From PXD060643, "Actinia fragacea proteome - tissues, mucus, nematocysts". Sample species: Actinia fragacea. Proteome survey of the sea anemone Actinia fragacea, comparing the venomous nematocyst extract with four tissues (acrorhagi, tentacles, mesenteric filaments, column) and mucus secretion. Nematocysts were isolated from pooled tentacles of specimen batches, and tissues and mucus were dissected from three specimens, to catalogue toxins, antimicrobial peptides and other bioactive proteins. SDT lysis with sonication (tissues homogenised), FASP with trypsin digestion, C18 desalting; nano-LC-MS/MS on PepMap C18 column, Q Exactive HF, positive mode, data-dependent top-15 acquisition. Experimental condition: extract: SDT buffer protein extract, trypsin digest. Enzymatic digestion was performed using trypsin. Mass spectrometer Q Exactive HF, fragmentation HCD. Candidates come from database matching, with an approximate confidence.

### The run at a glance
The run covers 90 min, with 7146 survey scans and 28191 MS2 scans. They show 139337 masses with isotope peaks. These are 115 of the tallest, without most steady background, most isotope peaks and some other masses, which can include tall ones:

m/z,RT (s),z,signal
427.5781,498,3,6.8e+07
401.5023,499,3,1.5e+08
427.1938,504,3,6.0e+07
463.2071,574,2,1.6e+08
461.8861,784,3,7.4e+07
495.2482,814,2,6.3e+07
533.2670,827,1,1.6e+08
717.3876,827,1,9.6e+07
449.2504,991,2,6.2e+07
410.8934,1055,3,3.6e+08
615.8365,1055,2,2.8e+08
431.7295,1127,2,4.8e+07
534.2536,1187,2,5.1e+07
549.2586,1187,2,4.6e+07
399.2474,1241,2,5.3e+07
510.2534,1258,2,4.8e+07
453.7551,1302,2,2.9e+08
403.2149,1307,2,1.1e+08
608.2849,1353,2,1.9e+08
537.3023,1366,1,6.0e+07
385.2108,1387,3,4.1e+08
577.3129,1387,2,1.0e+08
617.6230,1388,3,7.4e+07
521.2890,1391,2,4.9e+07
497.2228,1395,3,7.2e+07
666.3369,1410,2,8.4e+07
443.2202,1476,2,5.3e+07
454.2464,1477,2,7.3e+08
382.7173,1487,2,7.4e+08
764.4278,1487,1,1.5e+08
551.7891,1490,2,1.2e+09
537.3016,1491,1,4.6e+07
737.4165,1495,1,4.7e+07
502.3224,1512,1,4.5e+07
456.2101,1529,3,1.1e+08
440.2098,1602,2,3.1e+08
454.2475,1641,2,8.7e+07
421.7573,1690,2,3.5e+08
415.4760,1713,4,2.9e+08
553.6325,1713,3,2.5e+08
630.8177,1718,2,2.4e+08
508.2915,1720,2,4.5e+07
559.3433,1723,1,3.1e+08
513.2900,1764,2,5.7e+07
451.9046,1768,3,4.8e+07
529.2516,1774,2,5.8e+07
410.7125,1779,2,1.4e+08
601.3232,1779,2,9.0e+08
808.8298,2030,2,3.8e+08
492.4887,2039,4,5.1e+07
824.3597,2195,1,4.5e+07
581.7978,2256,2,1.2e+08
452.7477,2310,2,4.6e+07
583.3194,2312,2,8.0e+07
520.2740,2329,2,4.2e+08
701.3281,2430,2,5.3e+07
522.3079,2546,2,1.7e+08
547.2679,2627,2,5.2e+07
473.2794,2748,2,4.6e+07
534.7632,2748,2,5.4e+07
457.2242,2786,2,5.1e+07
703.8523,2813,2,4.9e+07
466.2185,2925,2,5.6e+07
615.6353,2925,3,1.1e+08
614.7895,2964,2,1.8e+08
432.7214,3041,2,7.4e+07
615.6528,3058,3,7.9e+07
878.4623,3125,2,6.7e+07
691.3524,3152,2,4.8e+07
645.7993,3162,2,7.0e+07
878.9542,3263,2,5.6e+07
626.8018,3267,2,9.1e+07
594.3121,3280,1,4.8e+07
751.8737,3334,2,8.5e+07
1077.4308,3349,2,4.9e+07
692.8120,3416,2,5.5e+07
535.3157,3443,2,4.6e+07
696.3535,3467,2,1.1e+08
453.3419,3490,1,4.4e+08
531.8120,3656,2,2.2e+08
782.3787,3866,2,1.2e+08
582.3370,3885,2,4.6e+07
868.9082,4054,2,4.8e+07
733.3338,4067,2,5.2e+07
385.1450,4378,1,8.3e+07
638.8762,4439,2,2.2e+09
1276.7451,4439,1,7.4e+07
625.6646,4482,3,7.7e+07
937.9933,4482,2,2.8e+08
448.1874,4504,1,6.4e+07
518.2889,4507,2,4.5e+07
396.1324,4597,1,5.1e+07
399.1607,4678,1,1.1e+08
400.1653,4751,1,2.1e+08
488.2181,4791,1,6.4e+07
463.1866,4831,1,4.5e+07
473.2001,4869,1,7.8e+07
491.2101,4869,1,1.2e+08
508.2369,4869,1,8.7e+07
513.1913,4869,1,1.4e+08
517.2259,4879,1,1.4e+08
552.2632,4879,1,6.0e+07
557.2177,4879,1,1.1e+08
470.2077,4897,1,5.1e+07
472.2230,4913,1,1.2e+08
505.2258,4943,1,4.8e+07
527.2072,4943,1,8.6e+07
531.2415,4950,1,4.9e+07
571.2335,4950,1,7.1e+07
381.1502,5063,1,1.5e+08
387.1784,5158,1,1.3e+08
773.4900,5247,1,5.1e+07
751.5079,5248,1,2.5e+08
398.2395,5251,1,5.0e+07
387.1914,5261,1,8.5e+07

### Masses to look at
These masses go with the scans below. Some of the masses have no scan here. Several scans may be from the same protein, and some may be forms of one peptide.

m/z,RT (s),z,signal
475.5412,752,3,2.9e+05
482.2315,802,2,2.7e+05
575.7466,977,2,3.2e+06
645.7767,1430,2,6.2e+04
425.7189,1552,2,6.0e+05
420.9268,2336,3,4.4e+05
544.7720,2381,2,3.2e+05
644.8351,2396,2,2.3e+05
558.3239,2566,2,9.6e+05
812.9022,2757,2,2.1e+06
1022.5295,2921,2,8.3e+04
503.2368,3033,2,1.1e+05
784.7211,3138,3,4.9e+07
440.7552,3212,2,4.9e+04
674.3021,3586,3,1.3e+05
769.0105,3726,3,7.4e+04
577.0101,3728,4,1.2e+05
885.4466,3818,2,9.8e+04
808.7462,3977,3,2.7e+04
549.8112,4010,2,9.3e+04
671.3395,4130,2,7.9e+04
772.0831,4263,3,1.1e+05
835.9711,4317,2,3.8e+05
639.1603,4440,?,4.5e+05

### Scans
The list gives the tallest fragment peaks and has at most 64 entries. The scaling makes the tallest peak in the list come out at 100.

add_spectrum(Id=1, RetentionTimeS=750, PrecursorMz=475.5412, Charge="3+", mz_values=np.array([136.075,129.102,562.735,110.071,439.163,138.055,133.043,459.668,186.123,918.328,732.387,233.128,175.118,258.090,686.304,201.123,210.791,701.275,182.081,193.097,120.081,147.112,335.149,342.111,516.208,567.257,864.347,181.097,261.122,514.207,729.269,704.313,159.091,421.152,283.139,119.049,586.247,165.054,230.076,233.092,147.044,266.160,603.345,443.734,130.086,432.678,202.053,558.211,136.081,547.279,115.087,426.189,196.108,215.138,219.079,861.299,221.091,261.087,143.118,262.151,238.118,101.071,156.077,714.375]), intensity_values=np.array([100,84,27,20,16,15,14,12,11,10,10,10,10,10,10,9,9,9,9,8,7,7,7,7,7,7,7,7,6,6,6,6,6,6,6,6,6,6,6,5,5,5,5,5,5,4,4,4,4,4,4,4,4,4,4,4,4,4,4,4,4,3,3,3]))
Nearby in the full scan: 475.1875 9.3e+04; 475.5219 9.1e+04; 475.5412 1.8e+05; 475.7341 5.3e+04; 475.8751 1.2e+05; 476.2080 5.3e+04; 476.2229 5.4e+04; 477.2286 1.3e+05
Annotation: none made
Best candidate: no confident match

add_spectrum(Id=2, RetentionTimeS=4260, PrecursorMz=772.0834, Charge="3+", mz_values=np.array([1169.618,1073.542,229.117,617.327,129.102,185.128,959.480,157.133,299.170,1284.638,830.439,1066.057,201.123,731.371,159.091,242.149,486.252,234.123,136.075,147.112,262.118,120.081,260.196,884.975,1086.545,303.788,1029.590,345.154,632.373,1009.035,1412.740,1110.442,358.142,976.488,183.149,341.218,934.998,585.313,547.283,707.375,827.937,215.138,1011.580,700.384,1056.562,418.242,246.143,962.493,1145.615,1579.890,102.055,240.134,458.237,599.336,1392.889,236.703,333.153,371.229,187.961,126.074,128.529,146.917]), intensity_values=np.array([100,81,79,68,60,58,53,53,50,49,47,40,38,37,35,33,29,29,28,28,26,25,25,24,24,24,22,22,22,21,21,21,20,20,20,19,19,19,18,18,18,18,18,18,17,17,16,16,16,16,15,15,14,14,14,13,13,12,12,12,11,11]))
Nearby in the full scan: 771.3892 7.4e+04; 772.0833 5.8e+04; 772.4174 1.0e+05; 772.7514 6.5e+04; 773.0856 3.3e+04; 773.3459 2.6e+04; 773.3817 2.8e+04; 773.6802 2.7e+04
Annotation: [(147.112, "y1"), (260.196, "y2"), (617.327, "y5"), (731.371, "y6"), (830.439, "y7"), (959.480, "y8"), (1169.618, "y10"), (585.313, "y10 2+"), (1284.638, "y11"), (1412.740, "y12"), (827.937, "y14 2+"), (934.998, "y16 2+"), (185.128, "b2"), (299.170, "b3"), (547.283, "b5"), (1145.615, "b10"), (129.102, "y1-H2O"), (371.229, "y3-H2O"), (157.133, "a2"), (201.123, "int(EV-CO)"), (215.138, "int(TI)"), (229.117, "int(EV)"), (234.123, "int(NF-CO)"), (262.118, "int(NF)"), (333.153, "int(ANF)"), (358.142, "int(PME)"), (486.252, "int(LEKD)"), (102.055, "imm E"), (120.081, "imm F")]
Best candidate: LANFTILEKDPLEVNPMEIK, very high

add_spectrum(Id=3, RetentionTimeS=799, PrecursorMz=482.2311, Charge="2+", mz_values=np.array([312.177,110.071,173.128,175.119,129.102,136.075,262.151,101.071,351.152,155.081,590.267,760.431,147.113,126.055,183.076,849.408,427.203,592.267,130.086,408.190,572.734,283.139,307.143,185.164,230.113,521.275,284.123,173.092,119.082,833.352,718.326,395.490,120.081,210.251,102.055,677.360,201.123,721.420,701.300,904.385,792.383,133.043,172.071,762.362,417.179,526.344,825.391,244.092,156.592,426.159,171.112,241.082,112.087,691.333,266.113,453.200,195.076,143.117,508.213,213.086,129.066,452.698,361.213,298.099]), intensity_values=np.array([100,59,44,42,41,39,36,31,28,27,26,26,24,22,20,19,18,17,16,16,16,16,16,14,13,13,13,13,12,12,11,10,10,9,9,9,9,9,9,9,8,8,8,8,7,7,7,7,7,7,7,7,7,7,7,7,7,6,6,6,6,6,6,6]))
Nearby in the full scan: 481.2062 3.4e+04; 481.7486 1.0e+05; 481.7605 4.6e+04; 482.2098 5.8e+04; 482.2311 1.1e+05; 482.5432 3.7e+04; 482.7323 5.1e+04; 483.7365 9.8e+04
Annotation: [(147.113, "y1"), (307.143, "y2"), (408.190, "y3"), (521.275, "y4"), (677.360, "y6"), (792.383, "y7"), (849.408, "y8"), (172.071, "b2"), (129.102, "y1-H2O"), (130.086, "y1-NH3"), (426.159, "b5-NH3"), (133.043, "imm C(cam)")]
Best candidate: NGDGVITC(+57.02)K, high

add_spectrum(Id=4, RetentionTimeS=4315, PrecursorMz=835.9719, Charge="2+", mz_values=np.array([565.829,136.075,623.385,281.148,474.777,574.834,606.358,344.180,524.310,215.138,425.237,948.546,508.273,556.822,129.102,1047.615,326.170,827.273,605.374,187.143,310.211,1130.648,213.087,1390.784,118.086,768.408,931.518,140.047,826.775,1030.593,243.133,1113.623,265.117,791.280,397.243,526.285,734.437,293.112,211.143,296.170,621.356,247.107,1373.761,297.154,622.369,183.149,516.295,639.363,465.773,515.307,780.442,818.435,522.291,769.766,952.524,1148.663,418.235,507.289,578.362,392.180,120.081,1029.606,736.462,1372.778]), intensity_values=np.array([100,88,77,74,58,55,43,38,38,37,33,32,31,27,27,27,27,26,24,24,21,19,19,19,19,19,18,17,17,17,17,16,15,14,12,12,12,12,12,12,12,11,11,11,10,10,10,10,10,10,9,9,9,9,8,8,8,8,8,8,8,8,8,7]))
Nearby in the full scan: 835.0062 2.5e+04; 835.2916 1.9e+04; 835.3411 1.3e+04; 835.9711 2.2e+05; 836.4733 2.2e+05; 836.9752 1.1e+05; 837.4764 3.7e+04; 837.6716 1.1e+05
Annotation: none made
Best candidate: unknown

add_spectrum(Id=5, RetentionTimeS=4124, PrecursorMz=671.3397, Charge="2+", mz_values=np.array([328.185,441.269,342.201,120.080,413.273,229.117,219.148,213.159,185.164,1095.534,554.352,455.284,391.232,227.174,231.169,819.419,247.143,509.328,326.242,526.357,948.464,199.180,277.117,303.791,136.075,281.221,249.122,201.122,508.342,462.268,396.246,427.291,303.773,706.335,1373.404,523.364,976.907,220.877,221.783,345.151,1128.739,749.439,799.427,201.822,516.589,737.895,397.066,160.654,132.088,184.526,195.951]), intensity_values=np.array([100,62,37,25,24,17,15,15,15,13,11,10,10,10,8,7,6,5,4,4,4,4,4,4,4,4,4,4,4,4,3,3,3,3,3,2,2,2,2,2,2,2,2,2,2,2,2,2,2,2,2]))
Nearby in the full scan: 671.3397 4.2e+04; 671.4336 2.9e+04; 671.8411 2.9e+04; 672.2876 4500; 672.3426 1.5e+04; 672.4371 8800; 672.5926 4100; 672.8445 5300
Annotation: [(391.232, "y3"), (462.268, "y4"), (706.335, "y6"), (819.419, "y7"), (948.464, "y8"), (1095.534, "y9"), (247.143, "b2"), (219.148, "a2"), (120.080, "imm F")]
Best candidate: FVFEIDEAPFK, very high

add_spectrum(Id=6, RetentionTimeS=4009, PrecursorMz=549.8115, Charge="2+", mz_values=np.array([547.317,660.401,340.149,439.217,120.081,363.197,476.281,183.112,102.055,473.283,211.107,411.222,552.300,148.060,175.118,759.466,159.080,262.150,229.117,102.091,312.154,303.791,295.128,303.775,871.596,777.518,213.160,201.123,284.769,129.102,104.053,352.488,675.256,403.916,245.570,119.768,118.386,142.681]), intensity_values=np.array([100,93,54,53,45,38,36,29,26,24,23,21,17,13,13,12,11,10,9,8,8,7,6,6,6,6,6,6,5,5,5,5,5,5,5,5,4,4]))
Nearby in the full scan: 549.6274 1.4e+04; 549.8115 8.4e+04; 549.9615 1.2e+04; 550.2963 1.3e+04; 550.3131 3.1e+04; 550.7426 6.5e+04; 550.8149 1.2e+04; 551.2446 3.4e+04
Annotation: [(175.118, "y1"), (262.150, "y2"), (363.197, "y3"), (476.281, "y4"), (547.317, "y5"), (660.401, "y6"), (759.466, "y7"), (211.107, "b2"), (340.149, "b3"), (439.217, "b4"), (552.300, "b5"), (183.112, "a2"), (312.154, "a3"), (411.222, "a4"), (201.123, "int(VE-CO)"), (213.160, "int(VL)"), (229.117, "int(VE)"), (102.055, "imm E")]
Best candidate: (-17.03)-QVEVLALTSR, very high

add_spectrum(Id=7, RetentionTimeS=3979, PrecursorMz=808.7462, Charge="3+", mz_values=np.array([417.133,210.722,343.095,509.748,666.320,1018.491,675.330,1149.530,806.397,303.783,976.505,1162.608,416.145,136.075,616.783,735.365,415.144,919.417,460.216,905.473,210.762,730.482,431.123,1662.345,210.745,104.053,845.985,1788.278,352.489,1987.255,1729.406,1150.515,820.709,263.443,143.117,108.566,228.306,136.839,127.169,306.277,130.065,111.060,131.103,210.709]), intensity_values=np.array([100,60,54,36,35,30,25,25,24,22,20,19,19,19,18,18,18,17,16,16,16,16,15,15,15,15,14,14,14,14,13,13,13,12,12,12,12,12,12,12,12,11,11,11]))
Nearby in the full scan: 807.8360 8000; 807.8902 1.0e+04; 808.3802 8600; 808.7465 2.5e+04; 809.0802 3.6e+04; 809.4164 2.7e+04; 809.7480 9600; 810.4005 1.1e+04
Annotation: [(735.365, "y6"), (806.397, "y7"), (905.473, "y8"), (976.505, "y9"), (1162.608, "y11"), (1018.491, "b10"), (509.748, "b10 2+"), (1149.530, "b11"), (675.330, "b13 2+"), (666.320, "b13-H2O 2+"), (104.053, "imm M")]
Best candidate: VPGQHVVDADMISVAVATDMIQK, high

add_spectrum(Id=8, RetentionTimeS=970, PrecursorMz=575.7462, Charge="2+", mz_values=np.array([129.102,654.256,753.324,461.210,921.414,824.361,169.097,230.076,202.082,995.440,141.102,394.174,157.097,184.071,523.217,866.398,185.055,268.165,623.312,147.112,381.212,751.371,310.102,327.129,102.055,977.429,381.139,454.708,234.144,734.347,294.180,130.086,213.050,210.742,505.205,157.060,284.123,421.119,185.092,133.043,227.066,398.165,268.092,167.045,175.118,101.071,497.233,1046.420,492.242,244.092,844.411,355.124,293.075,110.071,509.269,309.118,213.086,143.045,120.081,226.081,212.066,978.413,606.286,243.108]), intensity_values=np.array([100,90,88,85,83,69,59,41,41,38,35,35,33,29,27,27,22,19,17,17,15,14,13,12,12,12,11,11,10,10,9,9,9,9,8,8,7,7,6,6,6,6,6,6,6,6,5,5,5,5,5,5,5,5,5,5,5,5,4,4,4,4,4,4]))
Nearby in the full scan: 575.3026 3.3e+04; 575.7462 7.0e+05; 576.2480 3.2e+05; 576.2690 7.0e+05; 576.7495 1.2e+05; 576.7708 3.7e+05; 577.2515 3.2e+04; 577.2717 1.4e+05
Annotation: none made
Best candidate: no reliable match

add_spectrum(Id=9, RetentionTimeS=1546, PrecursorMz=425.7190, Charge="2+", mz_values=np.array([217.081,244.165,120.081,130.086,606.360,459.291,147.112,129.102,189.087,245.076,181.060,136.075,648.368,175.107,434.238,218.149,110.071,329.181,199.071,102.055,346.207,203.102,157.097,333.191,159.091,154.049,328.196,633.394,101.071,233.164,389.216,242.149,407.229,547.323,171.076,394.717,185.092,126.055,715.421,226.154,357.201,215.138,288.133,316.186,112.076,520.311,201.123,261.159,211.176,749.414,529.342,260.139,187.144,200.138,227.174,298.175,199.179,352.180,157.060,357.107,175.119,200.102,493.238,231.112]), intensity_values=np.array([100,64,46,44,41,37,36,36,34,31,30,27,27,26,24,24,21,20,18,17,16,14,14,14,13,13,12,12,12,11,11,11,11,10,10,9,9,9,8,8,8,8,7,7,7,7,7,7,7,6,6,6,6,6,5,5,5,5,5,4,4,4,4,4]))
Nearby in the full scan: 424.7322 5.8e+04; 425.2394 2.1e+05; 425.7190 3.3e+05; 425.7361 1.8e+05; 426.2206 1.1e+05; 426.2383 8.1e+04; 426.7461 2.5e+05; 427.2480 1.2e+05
Annotation: [(147.112, "y1"), (218.149, "y2"), (346.207, "y3"), (459.291, "y4"), (606.360, "y5"), (245.076, "b2"), (129.102, "y1-H2O"), (130.086, "y1-NH3"), (200.138, "y2-H2O"), (201.123, "y2-NH3"), (328.196, "y3-H2O"), (329.181, "y3-NH3"), (217.081, "a2"), (389.216, "int(FLQ)"), (101.071, "imm Q"), (102.055, "imm E"), (120.081, "imm F")]
Best candidate: DEFLQAK, very high
Probably mixed in: TTTITWK (2+, m/z 425.74): b2 203.102, y2 333.191, y3 434.238, y4 547.323, y5 648.368, y6 749.414

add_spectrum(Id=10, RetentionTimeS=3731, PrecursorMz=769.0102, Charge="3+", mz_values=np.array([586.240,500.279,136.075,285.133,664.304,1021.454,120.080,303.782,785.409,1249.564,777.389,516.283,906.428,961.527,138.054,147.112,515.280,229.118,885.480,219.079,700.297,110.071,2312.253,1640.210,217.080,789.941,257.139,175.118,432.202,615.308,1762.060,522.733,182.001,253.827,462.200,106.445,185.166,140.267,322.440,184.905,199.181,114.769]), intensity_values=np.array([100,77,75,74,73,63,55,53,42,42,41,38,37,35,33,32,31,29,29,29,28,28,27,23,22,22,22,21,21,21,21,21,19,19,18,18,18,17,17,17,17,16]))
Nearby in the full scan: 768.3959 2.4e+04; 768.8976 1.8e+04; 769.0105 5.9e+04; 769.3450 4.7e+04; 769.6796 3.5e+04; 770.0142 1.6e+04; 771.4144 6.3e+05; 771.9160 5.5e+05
Annotation: [(175.118, "y1"), (664.304, "y5"), (777.389, "y6"), (906.428, "y7"), (1021.454, "y8"), (1249.564, "y10"), (285.133, "b2"), (432.202, "b3"), (586.240, "b10 2+"), (700.297, "b12 2+"), (257.139, "a2"), (229.118, "int(DI)"), (110.071, "imm H"), (120.080, "imm F")]
Best candidate: FHFGDHSDIDLDEITQEMR, very high

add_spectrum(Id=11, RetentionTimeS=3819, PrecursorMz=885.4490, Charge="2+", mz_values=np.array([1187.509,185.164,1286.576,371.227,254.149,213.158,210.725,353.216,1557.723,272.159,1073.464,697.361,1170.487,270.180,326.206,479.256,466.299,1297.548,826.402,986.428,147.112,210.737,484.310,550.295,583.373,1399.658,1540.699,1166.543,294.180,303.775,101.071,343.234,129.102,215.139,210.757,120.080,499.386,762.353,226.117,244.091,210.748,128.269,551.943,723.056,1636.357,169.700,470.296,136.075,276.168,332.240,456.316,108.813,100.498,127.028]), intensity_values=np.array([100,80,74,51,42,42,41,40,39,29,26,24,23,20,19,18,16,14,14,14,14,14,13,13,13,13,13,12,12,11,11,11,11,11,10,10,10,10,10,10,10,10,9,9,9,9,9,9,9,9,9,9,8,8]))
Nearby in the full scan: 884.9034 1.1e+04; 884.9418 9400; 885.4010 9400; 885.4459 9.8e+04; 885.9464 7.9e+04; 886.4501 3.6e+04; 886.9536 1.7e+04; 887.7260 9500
Annotation: [(147.112, "y1"), (294.180, "y2"), (479.256, "y4"), (550.295, "y5"), (697.361, "y6"), (826.402, "y7"), (986.428, "y8"), (1073.464, "y9"), (1187.509, "y10"), (1286.576, "y11"), (1399.658, "y12"), (1557.723, "y14"), (213.158, "b2"), (270.180, "b3"), (371.227, "b4"), (484.310, "b5"), (583.373, "b6"), (129.102, "y1-H2O"), (276.168, "y2-H2O"), (1170.487, "y10-NH3"), (1540.699, "y14-NH3"), (353.216, "b4-H2O"), (466.299, "b5-H2O"), (185.164, "a2"), (343.234, "a4"), (456.316, "a5"), (215.139, "int(TL)"), (254.149, "int(IGT-H2O)"), (272.159, "int(IGT)"), (120.080, "imm F")]
Best candidate: VIGTLVNSC(+57.02)EFANAFK, very high

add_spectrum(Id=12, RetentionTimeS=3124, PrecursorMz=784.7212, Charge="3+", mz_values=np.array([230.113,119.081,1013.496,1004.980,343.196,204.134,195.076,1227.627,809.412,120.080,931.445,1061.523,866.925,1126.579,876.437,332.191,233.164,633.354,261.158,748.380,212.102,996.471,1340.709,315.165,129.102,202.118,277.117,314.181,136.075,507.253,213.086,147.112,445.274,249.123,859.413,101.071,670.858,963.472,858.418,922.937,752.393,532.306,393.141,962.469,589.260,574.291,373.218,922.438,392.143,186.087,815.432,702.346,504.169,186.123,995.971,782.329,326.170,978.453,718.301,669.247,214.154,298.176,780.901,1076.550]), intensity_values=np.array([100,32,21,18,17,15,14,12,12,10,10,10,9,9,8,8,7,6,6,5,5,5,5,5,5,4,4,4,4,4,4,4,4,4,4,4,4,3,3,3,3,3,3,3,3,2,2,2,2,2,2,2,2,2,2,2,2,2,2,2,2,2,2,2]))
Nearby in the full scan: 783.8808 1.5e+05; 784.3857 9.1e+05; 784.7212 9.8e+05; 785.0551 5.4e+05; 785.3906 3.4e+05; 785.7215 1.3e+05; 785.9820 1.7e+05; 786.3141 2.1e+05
Annotation: none made
Best candidate: no reliable match

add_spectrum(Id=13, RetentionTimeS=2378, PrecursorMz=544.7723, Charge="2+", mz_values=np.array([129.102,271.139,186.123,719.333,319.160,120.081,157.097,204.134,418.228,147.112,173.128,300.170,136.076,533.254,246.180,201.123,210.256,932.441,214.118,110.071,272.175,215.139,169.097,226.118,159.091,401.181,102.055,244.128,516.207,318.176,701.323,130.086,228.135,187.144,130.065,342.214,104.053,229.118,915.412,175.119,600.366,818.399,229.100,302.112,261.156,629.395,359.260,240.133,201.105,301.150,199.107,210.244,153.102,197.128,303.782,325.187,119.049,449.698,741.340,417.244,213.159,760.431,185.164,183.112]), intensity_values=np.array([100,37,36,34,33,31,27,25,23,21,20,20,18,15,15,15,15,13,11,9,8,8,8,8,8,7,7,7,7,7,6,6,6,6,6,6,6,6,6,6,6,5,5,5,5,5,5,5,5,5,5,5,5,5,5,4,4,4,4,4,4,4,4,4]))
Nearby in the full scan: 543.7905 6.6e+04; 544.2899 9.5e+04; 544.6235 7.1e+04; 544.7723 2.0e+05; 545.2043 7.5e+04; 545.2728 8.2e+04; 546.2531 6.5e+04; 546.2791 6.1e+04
Annotation: [(147.112, "y1"), (204.134, "y2"), (319.160, "y3"), (418.228, "y4"), (533.254, "y5"), (719.333, "y6"), (818.399, "y7"), (932.441, "y8"), (157.097, "b2"), (271.139, "b3"), (130.086, "y1-NH3"), (186.123, "y2-H2O"), (301.150, "y3-H2O"), (701.323, "y6-H2O"), (915.412, "y8-NH3"), (129.102, "a2"), (214.118, "int(VN)"), (302.112, "int(WD)"), (401.181, "int(VWD)"), (516.207, "int(WDVN(+0.98))"), (159.091, "imm W")]
Best candidate: GVNVWDVN(+0.98)GK, high

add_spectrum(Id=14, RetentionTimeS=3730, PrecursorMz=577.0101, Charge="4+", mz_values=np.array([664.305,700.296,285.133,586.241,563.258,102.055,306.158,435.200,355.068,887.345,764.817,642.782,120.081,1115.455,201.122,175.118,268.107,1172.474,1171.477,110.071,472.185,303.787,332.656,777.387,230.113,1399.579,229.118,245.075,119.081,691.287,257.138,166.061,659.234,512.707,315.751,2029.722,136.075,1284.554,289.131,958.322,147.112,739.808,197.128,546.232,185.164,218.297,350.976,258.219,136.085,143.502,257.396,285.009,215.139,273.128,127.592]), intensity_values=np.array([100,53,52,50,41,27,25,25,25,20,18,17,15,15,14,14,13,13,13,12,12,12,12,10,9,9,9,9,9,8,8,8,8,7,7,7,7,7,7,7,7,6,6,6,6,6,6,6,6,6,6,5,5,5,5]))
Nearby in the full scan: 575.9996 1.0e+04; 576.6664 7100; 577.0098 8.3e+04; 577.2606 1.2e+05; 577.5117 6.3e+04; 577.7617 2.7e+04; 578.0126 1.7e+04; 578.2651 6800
The same neutral mass as scan 10, at another charge and at about the same time. Recurring here: scan 10's b2, b10 2+, b12 2+, y1, y5 and y6.
Annotation: [(175.118, "y1"), (306.158, "y2"), (435.200, "y3"), (563.258, "y4"), (664.305, "y5"), (332.656, "y5 2+"), (777.387, "y6"), (285.133, "b2"), (472.185, "b8 2+"), (1171.477, "b10"), (586.241, "b10 2+"), (1284.554, "b11"), (642.782, "b11 2+"), (1399.579, "b12"), (700.296, "b12 2+"), (764.817, "b13 2+"), (289.131, "y2-NH3"), (546.232, "y4-NH3"), (273.128, "y4-H2O 2+"), (691.287, "b12-H2O 2+"), (257.138, "a2"), (197.128, "int(IT-H2O)"), (201.122, "int(DI-CO)"), (215.139, "int(IT)"), (229.118, "int(DI)"), (230.113, "int(TQ)"), (245.075, "int(DE)"), (102.055, "imm E"), (110.071, "imm H"), (120.081, "imm F"), (1172.474, "b10 isotope")]
Best candidate: FHFGDHSDIDLDEITQEMR, very high

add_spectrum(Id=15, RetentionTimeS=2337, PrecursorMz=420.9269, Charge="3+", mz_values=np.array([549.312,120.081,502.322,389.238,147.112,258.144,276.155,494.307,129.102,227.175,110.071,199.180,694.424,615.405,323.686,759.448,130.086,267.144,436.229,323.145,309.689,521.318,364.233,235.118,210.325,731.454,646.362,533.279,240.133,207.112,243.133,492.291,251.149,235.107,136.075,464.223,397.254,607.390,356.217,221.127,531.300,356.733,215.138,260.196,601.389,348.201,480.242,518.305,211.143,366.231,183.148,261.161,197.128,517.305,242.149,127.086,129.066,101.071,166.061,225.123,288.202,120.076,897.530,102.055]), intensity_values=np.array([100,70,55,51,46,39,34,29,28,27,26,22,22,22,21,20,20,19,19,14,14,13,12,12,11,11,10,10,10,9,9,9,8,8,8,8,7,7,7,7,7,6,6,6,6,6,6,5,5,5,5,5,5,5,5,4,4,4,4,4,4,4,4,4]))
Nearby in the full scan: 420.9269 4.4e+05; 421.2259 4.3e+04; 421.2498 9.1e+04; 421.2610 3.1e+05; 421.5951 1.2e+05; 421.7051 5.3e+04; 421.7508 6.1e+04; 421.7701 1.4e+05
Annotation: [(147.112, "y1"), (276.155, "y2"), (389.238, "y3"), (502.322, "y4"), (615.405, "y5"), (356.733, "y6 2+"), (897.530, "y9"), (227.175, "b2"), (364.233, "b3"), (492.291, "b5"), (549.312, "b6"), (646.362, "b7"), (323.686, "b7 2+"), (759.448, "b8"), (129.102, "y1-H2O"), (130.086, "y1-NH3"), (258.144, "y2-H2O"), (531.300, "b6-H2O"), (199.180, "a2"), (521.318, "a6"), (731.454, "a8"), (101.071, "int(GA-CO)"), (129.066, "int(GA)"), (183.148, "int(PL-CO)"), (211.143, "int(PL)"), (215.138, "int(LE-CO)"), (225.123, "int(LE-H2O)"), (243.133, "int(LE)"), (251.149, "int(LH)"), (323.145, "int(HGAG)"), (356.217, "int(LLE)"), (102.055, "imm E"), (110.071, "imm H")]
Best candidate: LLHGAGPLLLEK, very high

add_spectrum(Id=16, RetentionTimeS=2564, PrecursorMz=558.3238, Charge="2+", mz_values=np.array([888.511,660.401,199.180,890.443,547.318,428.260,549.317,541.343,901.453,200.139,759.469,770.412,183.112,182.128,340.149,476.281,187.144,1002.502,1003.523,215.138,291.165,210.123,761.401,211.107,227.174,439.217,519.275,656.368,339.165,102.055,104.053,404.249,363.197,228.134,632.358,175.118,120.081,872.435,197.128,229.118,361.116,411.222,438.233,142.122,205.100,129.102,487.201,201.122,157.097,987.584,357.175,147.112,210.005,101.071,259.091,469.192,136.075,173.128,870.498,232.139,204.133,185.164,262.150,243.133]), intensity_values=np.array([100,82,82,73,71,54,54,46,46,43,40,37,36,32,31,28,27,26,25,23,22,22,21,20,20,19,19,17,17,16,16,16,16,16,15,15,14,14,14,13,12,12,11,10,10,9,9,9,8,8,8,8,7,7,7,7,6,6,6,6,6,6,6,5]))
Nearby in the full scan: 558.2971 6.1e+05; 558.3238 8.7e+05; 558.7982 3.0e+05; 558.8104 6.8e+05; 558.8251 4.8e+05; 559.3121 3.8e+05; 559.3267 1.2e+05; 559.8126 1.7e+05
Against scan 6, the neutral mass is about 17.02 Da heavier. Recurring here: that scan's y1, y2, y3, y4, y5, y6 and y7. Moved by the same mass: scan 6's b2 to 228.134, b3 to 357.175.
Annotation: [(175.118, "y1"), (262.150, "y2"), (363.197, "y3"), (476.281, "y4"), (547.318, "y5"), (660.401, "y6"), (759.469, "y7"), (888.511, "y8"), (987.584, "y9"), (228.134, "b2"), (357.175, "b3"), (870.498, "y8-H2O"), (210.123, "b2-H2O"), (211.107, "b2-NH3"), (339.165, "b3-H2O"), (340.149, "b3-NH3"), (438.233, "b4-H2O"), (439.217, "b4-NH3"), (101.071, "a1"), (200.139, "a2"), (549.317, "parent-H2O 2+"), (187.144, "int(LT-CO)"), (197.128, "int(LT-H2O)"), (201.122, "int(VE-CO)"), (215.138, "int(LT)"), (229.118, "int(VE)"), (102.055, "imm E")]
Best candidate: QVEVLALTSR, very high

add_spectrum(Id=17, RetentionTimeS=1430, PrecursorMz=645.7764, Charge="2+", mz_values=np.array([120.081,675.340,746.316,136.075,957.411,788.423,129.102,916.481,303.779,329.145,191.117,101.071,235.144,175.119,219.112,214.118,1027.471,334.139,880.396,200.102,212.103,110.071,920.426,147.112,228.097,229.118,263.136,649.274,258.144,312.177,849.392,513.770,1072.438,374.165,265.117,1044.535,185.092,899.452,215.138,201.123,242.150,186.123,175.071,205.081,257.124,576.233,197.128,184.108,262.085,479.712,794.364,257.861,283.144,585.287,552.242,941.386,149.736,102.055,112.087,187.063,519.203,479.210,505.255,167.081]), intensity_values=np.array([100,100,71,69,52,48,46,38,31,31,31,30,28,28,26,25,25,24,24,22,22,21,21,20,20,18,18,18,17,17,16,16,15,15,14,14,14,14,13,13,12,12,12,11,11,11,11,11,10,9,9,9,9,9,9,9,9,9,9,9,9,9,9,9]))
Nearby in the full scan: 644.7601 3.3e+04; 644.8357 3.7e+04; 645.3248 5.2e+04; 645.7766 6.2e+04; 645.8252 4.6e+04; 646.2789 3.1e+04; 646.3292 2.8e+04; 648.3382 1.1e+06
Annotation: [(147.112, "y1"), (746.316, "y6"), (957.411, "y8"), (479.210, "y8 2+"), (1072.438, "y9"), (219.112, "b2"), (334.139, "b3"), (129.102, "y1-H2O"), (258.144, "y2-H2O"), (191.117, "a2"), (102.055, "imm E"), (120.081, "imm F"), (479.712, "y8 2+ isotope")]
Best candidate: FADPNPEDEEK, very high

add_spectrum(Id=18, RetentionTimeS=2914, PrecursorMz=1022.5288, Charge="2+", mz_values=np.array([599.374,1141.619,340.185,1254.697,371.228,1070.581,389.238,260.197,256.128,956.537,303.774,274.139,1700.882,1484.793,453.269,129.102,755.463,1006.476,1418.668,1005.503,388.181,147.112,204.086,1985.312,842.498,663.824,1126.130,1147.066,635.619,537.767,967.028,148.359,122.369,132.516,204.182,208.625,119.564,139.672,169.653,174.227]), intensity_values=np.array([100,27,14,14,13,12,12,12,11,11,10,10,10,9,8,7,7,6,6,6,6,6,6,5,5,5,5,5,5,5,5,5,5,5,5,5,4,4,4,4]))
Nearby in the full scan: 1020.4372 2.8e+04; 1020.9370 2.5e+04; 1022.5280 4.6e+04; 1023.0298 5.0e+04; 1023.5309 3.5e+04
Annotation: [(147.112, "y1"), (260.197, "y2"), (389.238, "y3"), (599.374, "y5"), (755.463, "y7"), (842.498, "y8"), (956.537, "y9"), (1070.581, "y10"), (1141.619, "y11"), (1254.697, "y12"), (1484.793, "y14"), (274.139, "b3"), (129.102, "y1-H2O"), (371.228, "y3-H2O"), (256.128, "b3-H2O"), (340.185, "int(PIE)"), (388.181, "int(ATNT)"), (453.269, "int(PIEI)")]
Best candidate: SSVATNTELANNSGVPIEIK, very high

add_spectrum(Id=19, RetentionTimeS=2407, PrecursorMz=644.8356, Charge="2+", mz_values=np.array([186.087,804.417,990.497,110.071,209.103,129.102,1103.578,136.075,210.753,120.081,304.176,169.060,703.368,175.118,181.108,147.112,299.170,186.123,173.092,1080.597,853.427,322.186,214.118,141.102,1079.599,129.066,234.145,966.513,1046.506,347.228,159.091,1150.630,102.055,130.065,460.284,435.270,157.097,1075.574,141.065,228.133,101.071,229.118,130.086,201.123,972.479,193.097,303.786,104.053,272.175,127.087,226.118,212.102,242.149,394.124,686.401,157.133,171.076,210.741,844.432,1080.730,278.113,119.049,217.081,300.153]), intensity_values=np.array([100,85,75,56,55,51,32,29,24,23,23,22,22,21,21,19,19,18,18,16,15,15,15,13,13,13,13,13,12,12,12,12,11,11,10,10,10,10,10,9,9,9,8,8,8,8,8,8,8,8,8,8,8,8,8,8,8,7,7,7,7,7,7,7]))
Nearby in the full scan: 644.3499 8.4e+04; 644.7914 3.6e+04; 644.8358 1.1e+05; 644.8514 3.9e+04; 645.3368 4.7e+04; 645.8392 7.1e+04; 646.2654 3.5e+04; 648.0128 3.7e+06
Annotation: [(175.118, "y1"), (460.284, "y4"), (703.368, "y6"), (804.417, "y7"), (990.497, "y8"), (1103.578, "y9"), (186.087, "b2"), (299.170, "b3"), (972.479, "y8-H2O"), (169.060, "b2-NH3"), (101.071, "imm Q"), (159.091, "imm W")]
Best candidate: GQLWTN(+0.98)QAITR, low; else GQLWTNQ(+0.98)AITR, low
Same sequence; the site is what is uncertain.

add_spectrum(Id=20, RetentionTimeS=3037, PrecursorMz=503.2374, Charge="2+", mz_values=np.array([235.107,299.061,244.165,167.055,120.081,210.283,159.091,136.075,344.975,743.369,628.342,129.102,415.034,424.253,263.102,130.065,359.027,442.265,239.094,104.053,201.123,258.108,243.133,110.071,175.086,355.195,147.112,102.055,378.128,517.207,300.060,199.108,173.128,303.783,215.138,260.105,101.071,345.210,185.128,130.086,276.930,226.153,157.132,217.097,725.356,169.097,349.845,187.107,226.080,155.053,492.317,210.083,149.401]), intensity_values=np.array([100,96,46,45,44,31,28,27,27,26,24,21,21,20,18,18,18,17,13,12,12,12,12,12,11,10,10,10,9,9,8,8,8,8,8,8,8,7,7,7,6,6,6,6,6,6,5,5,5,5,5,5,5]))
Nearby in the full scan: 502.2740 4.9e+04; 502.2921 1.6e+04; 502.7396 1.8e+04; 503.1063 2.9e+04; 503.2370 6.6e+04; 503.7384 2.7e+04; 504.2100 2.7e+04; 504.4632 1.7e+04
Annotation: [(147.112, "y1"), (244.165, "y2"), (345.210, "y3"), (442.265, "y4"), (628.342, "y5"), (743.369, "y6"), (263.102, "b2"), (378.128, "b3"), (129.102, "y1-H2O"), (130.086, "y1-NH3"), (226.153, "y2-H2O"), (424.253, "y4-H2O"), (725.356, "y6-H2O"), (235.107, "a2"), (120.081, "imm F"), (159.091, "imm W")]
Best candidate: DFDWPTPK, very high

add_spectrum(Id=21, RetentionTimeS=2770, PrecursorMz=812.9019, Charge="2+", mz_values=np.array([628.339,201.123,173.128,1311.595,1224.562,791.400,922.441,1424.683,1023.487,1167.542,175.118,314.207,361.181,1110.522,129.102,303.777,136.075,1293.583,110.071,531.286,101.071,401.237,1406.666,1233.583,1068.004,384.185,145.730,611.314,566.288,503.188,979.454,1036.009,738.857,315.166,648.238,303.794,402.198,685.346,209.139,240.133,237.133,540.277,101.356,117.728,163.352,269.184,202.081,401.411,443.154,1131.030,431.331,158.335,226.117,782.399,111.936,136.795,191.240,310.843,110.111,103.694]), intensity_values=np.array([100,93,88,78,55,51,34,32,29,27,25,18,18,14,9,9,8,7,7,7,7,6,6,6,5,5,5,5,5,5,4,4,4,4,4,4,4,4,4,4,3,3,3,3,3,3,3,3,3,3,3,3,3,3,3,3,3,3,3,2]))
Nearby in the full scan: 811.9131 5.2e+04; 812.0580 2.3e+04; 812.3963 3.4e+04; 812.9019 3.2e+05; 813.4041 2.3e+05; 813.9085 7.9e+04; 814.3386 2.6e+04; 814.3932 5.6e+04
Annotation: [(175.118, "y1"), (361.181, "y3"), (531.286, "y5"), (628.339, "y6"), (791.400, "y7"), (922.441, "y8"), (1023.487, "y9"), (1110.522, "y10"), (1167.542, "y11"), (1224.562, "y12"), (1311.595, "y13"), (1424.683, "y14"), (201.123, "b2"), (314.207, "b3"), (401.237, "b4"), (611.314, "y6-NH3"), (1293.583, "y13-H2O"), (1406.666, "y14-H2O"), (685.346, "b8-H2O"), (979.454, "b10-H2O"), (173.128, "a2"), (202.081, "int(SGG)"), (315.166, "int(LSGG)"), (136.075, "imm Y")]
Best candidate: TVLSGGSTMYPGIADR, very high

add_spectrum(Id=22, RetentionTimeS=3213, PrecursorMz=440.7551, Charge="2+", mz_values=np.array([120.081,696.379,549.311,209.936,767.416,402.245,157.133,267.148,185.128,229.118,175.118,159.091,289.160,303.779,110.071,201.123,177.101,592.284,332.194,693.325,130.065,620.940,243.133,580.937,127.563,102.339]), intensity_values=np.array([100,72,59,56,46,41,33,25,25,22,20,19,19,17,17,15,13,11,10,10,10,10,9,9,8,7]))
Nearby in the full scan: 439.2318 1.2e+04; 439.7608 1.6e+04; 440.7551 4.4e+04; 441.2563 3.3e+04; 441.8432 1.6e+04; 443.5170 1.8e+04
Annotation: [(175.118, "y1"), (289.160, "y3"), (402.245, "y4"), (549.311, "y5"), (696.379, "y6"), (767.416, "y7"), (185.128, "b2"), (332.194, "b3"), (157.133, "a2"), (120.081, "imm F")]
Best candidate: IAFFLGGR, very high

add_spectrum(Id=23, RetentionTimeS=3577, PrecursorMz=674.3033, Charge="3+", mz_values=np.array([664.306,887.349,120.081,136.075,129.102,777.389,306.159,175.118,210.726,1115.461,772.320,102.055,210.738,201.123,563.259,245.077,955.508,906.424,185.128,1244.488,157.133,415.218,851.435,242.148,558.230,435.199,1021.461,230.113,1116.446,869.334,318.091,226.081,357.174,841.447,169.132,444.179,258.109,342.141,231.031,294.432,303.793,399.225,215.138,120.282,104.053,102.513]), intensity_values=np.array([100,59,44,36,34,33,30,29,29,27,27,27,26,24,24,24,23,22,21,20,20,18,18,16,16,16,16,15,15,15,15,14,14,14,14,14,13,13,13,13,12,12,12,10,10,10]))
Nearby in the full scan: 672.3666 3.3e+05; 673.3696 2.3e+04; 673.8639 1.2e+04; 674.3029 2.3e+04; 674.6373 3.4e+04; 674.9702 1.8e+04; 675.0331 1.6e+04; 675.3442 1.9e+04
Relative to scan 10, the neutral mass is about 284.12 Da lighter. Recurring here: scan 10's y1, y5, y6, y7 and y8. Shifted by that mass, divided by the ion's charge: that scan's b10 2+ to 444.179 (b8 2+ here), b12 2+ to 558.230 (b10 2+ here).
Annotation: [(175.118, "y1"), (306.159, "y2"), (435.199, "y3"), (563.259, "y4"), (664.306, "y5"), (777.389, "y6"), (906.424, "y7"), (1021.461, "y8"), (772.320, "b7"), (887.349, "b8"), (444.179, "b8 2+"), (1115.461, "b10"), (558.230, "b10 2+"), (1244.488, "b11"), (869.334, "b8-H2O"), (215.138, "int(IT)"), (230.113, "int(TQ)"), (245.077, "int(DE)"), (258.109, "int(QE)"), (102.055, "imm E"), (104.053, "imm M"), (120.081, "imm F")]
Best candidate: FGDHSDIDLDEITQEMR, very high

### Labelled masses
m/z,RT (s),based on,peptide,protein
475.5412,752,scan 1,unlabelled,-
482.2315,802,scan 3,NGDGVITC(+57.02)K,Uncharacterized protein LOC116308758 (A0A6P8JFL0)
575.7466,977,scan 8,unlabelled,-
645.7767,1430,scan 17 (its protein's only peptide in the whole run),FADPNPEDEEK,Tubulin-folding cofactor B-like (A0A6P8HHQ1) (rests on one peptide)
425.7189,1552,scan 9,DEFLQAK,Uncharacterized protein LOC116308758 (A0A6P8JFL0)
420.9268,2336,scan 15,LLHGAGPLLLEK,Mucin-5AC-like (A0A6P8H780)
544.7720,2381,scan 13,GVNVWDVN(+0.98)GK,Ornithine aminotransferase (A0A6P8IRH7)
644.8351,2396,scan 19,GQLWTN(+0.98)QAITR (site uncertain),Endothelin-converting enzyme homolog (A0A6P8IC11)
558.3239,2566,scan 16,QVEVLALTSR,Ornithine aminotransferase (A0A6P8IRH7)
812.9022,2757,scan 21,TVLSGGSTMYPGIADR,"Actin, cytoplasmic-like (A0A6P8IJM9)"
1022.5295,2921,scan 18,SSVATNTELANNSGVPIEIK,Stress response protein nst1-like (A0A6P8J0C4)
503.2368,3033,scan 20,DFDWPTPK,Mucin-5AC-like (A0A6P8H780)
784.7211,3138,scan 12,unlabelled,-
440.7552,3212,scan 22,IAFFLGGR,Endothelin-converting enzyme homolog (A0A6P8IC11)
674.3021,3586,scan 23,FGDHSDIDLDEITQEMR,Actin-depolymerizing factor 3-like (A0A6P8HLX2)
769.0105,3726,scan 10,FHFGDHSDIDLDEITQEMR,Actin-depolymerizing factor 3-like (A0A6P8HLX2)
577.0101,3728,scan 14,FHFGDHSDIDLDEITQEMR,Actin-depolymerizing factor 3-like (A0A6P8HLX2)
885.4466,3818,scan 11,VIGTLVNSC(+57.02)EFANAFK,Endothelin-converting enzyme homolog (A0A6P8IC11)
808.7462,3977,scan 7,VPGQHVVDADMISVAVATDMIQK,Stress response protein nst1-like (A0A6P8J0C4)
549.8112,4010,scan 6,(-17.03)-QVEVLALTSR,Ornithine aminotransferase (A0A6P8IRH7)
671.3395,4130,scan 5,FVFEIDEAPFK,Endothelin-converting enzyme homolog (A0A6P8IC11)
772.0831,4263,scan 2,LANFTILEKDPLEVNPMEIK,Uncharacterized protein LOC116301762 (A0A6P8IJX0)
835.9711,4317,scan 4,unlabelled,-
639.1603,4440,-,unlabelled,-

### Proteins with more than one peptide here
- Scans 3 and 9: 2 peptides of Uncharacterized protein LOC116308758 (LOC116308758, A0A6P8JFL0, Actinia tenebrosa). These scans cover residues 126-141 of its 151 residues.
- Scans 5, 11, 19 and 22: 4 peptides of Endothelin-converting enzyme homolog (LOC116300266, A0A6P8IC11, Actinia tenebrosa). These scans cover residues 237-247, 265-272, 609-619 and 722-737 of its 760 residues.
- Scans 6, 13 and 16: 2 peptides of Ornithine aminotransferase (LOC116303457, A0A6P8IRH7, Actinia tenebrosa). These scans cover residues 60-69 and 97-106 of its 433 residues.
- Scans 7 and 18: 2 peptides of Stress response protein nst1-like (LOC116306919, A0A6P8J0C4, Actinia tenebrosa). These scans cover residues 776-798 and 827-846 of its 853 residues.
- Scans 10, 14 and 23: 2 peptides of Actin-depolymerizing factor 3-like (LOC116290673, A0A6P8HLX2, Actinia tenebrosa). These scans cover residues 122-140 of its 144 residues.
- Scans 15 and 20: 2 peptides of Mucin-5AC-like (LOC116289460, A0A6P8H780, Actinia tenebrosa). These scans cover residues 651-662 and 719-726 of its 1165 residues.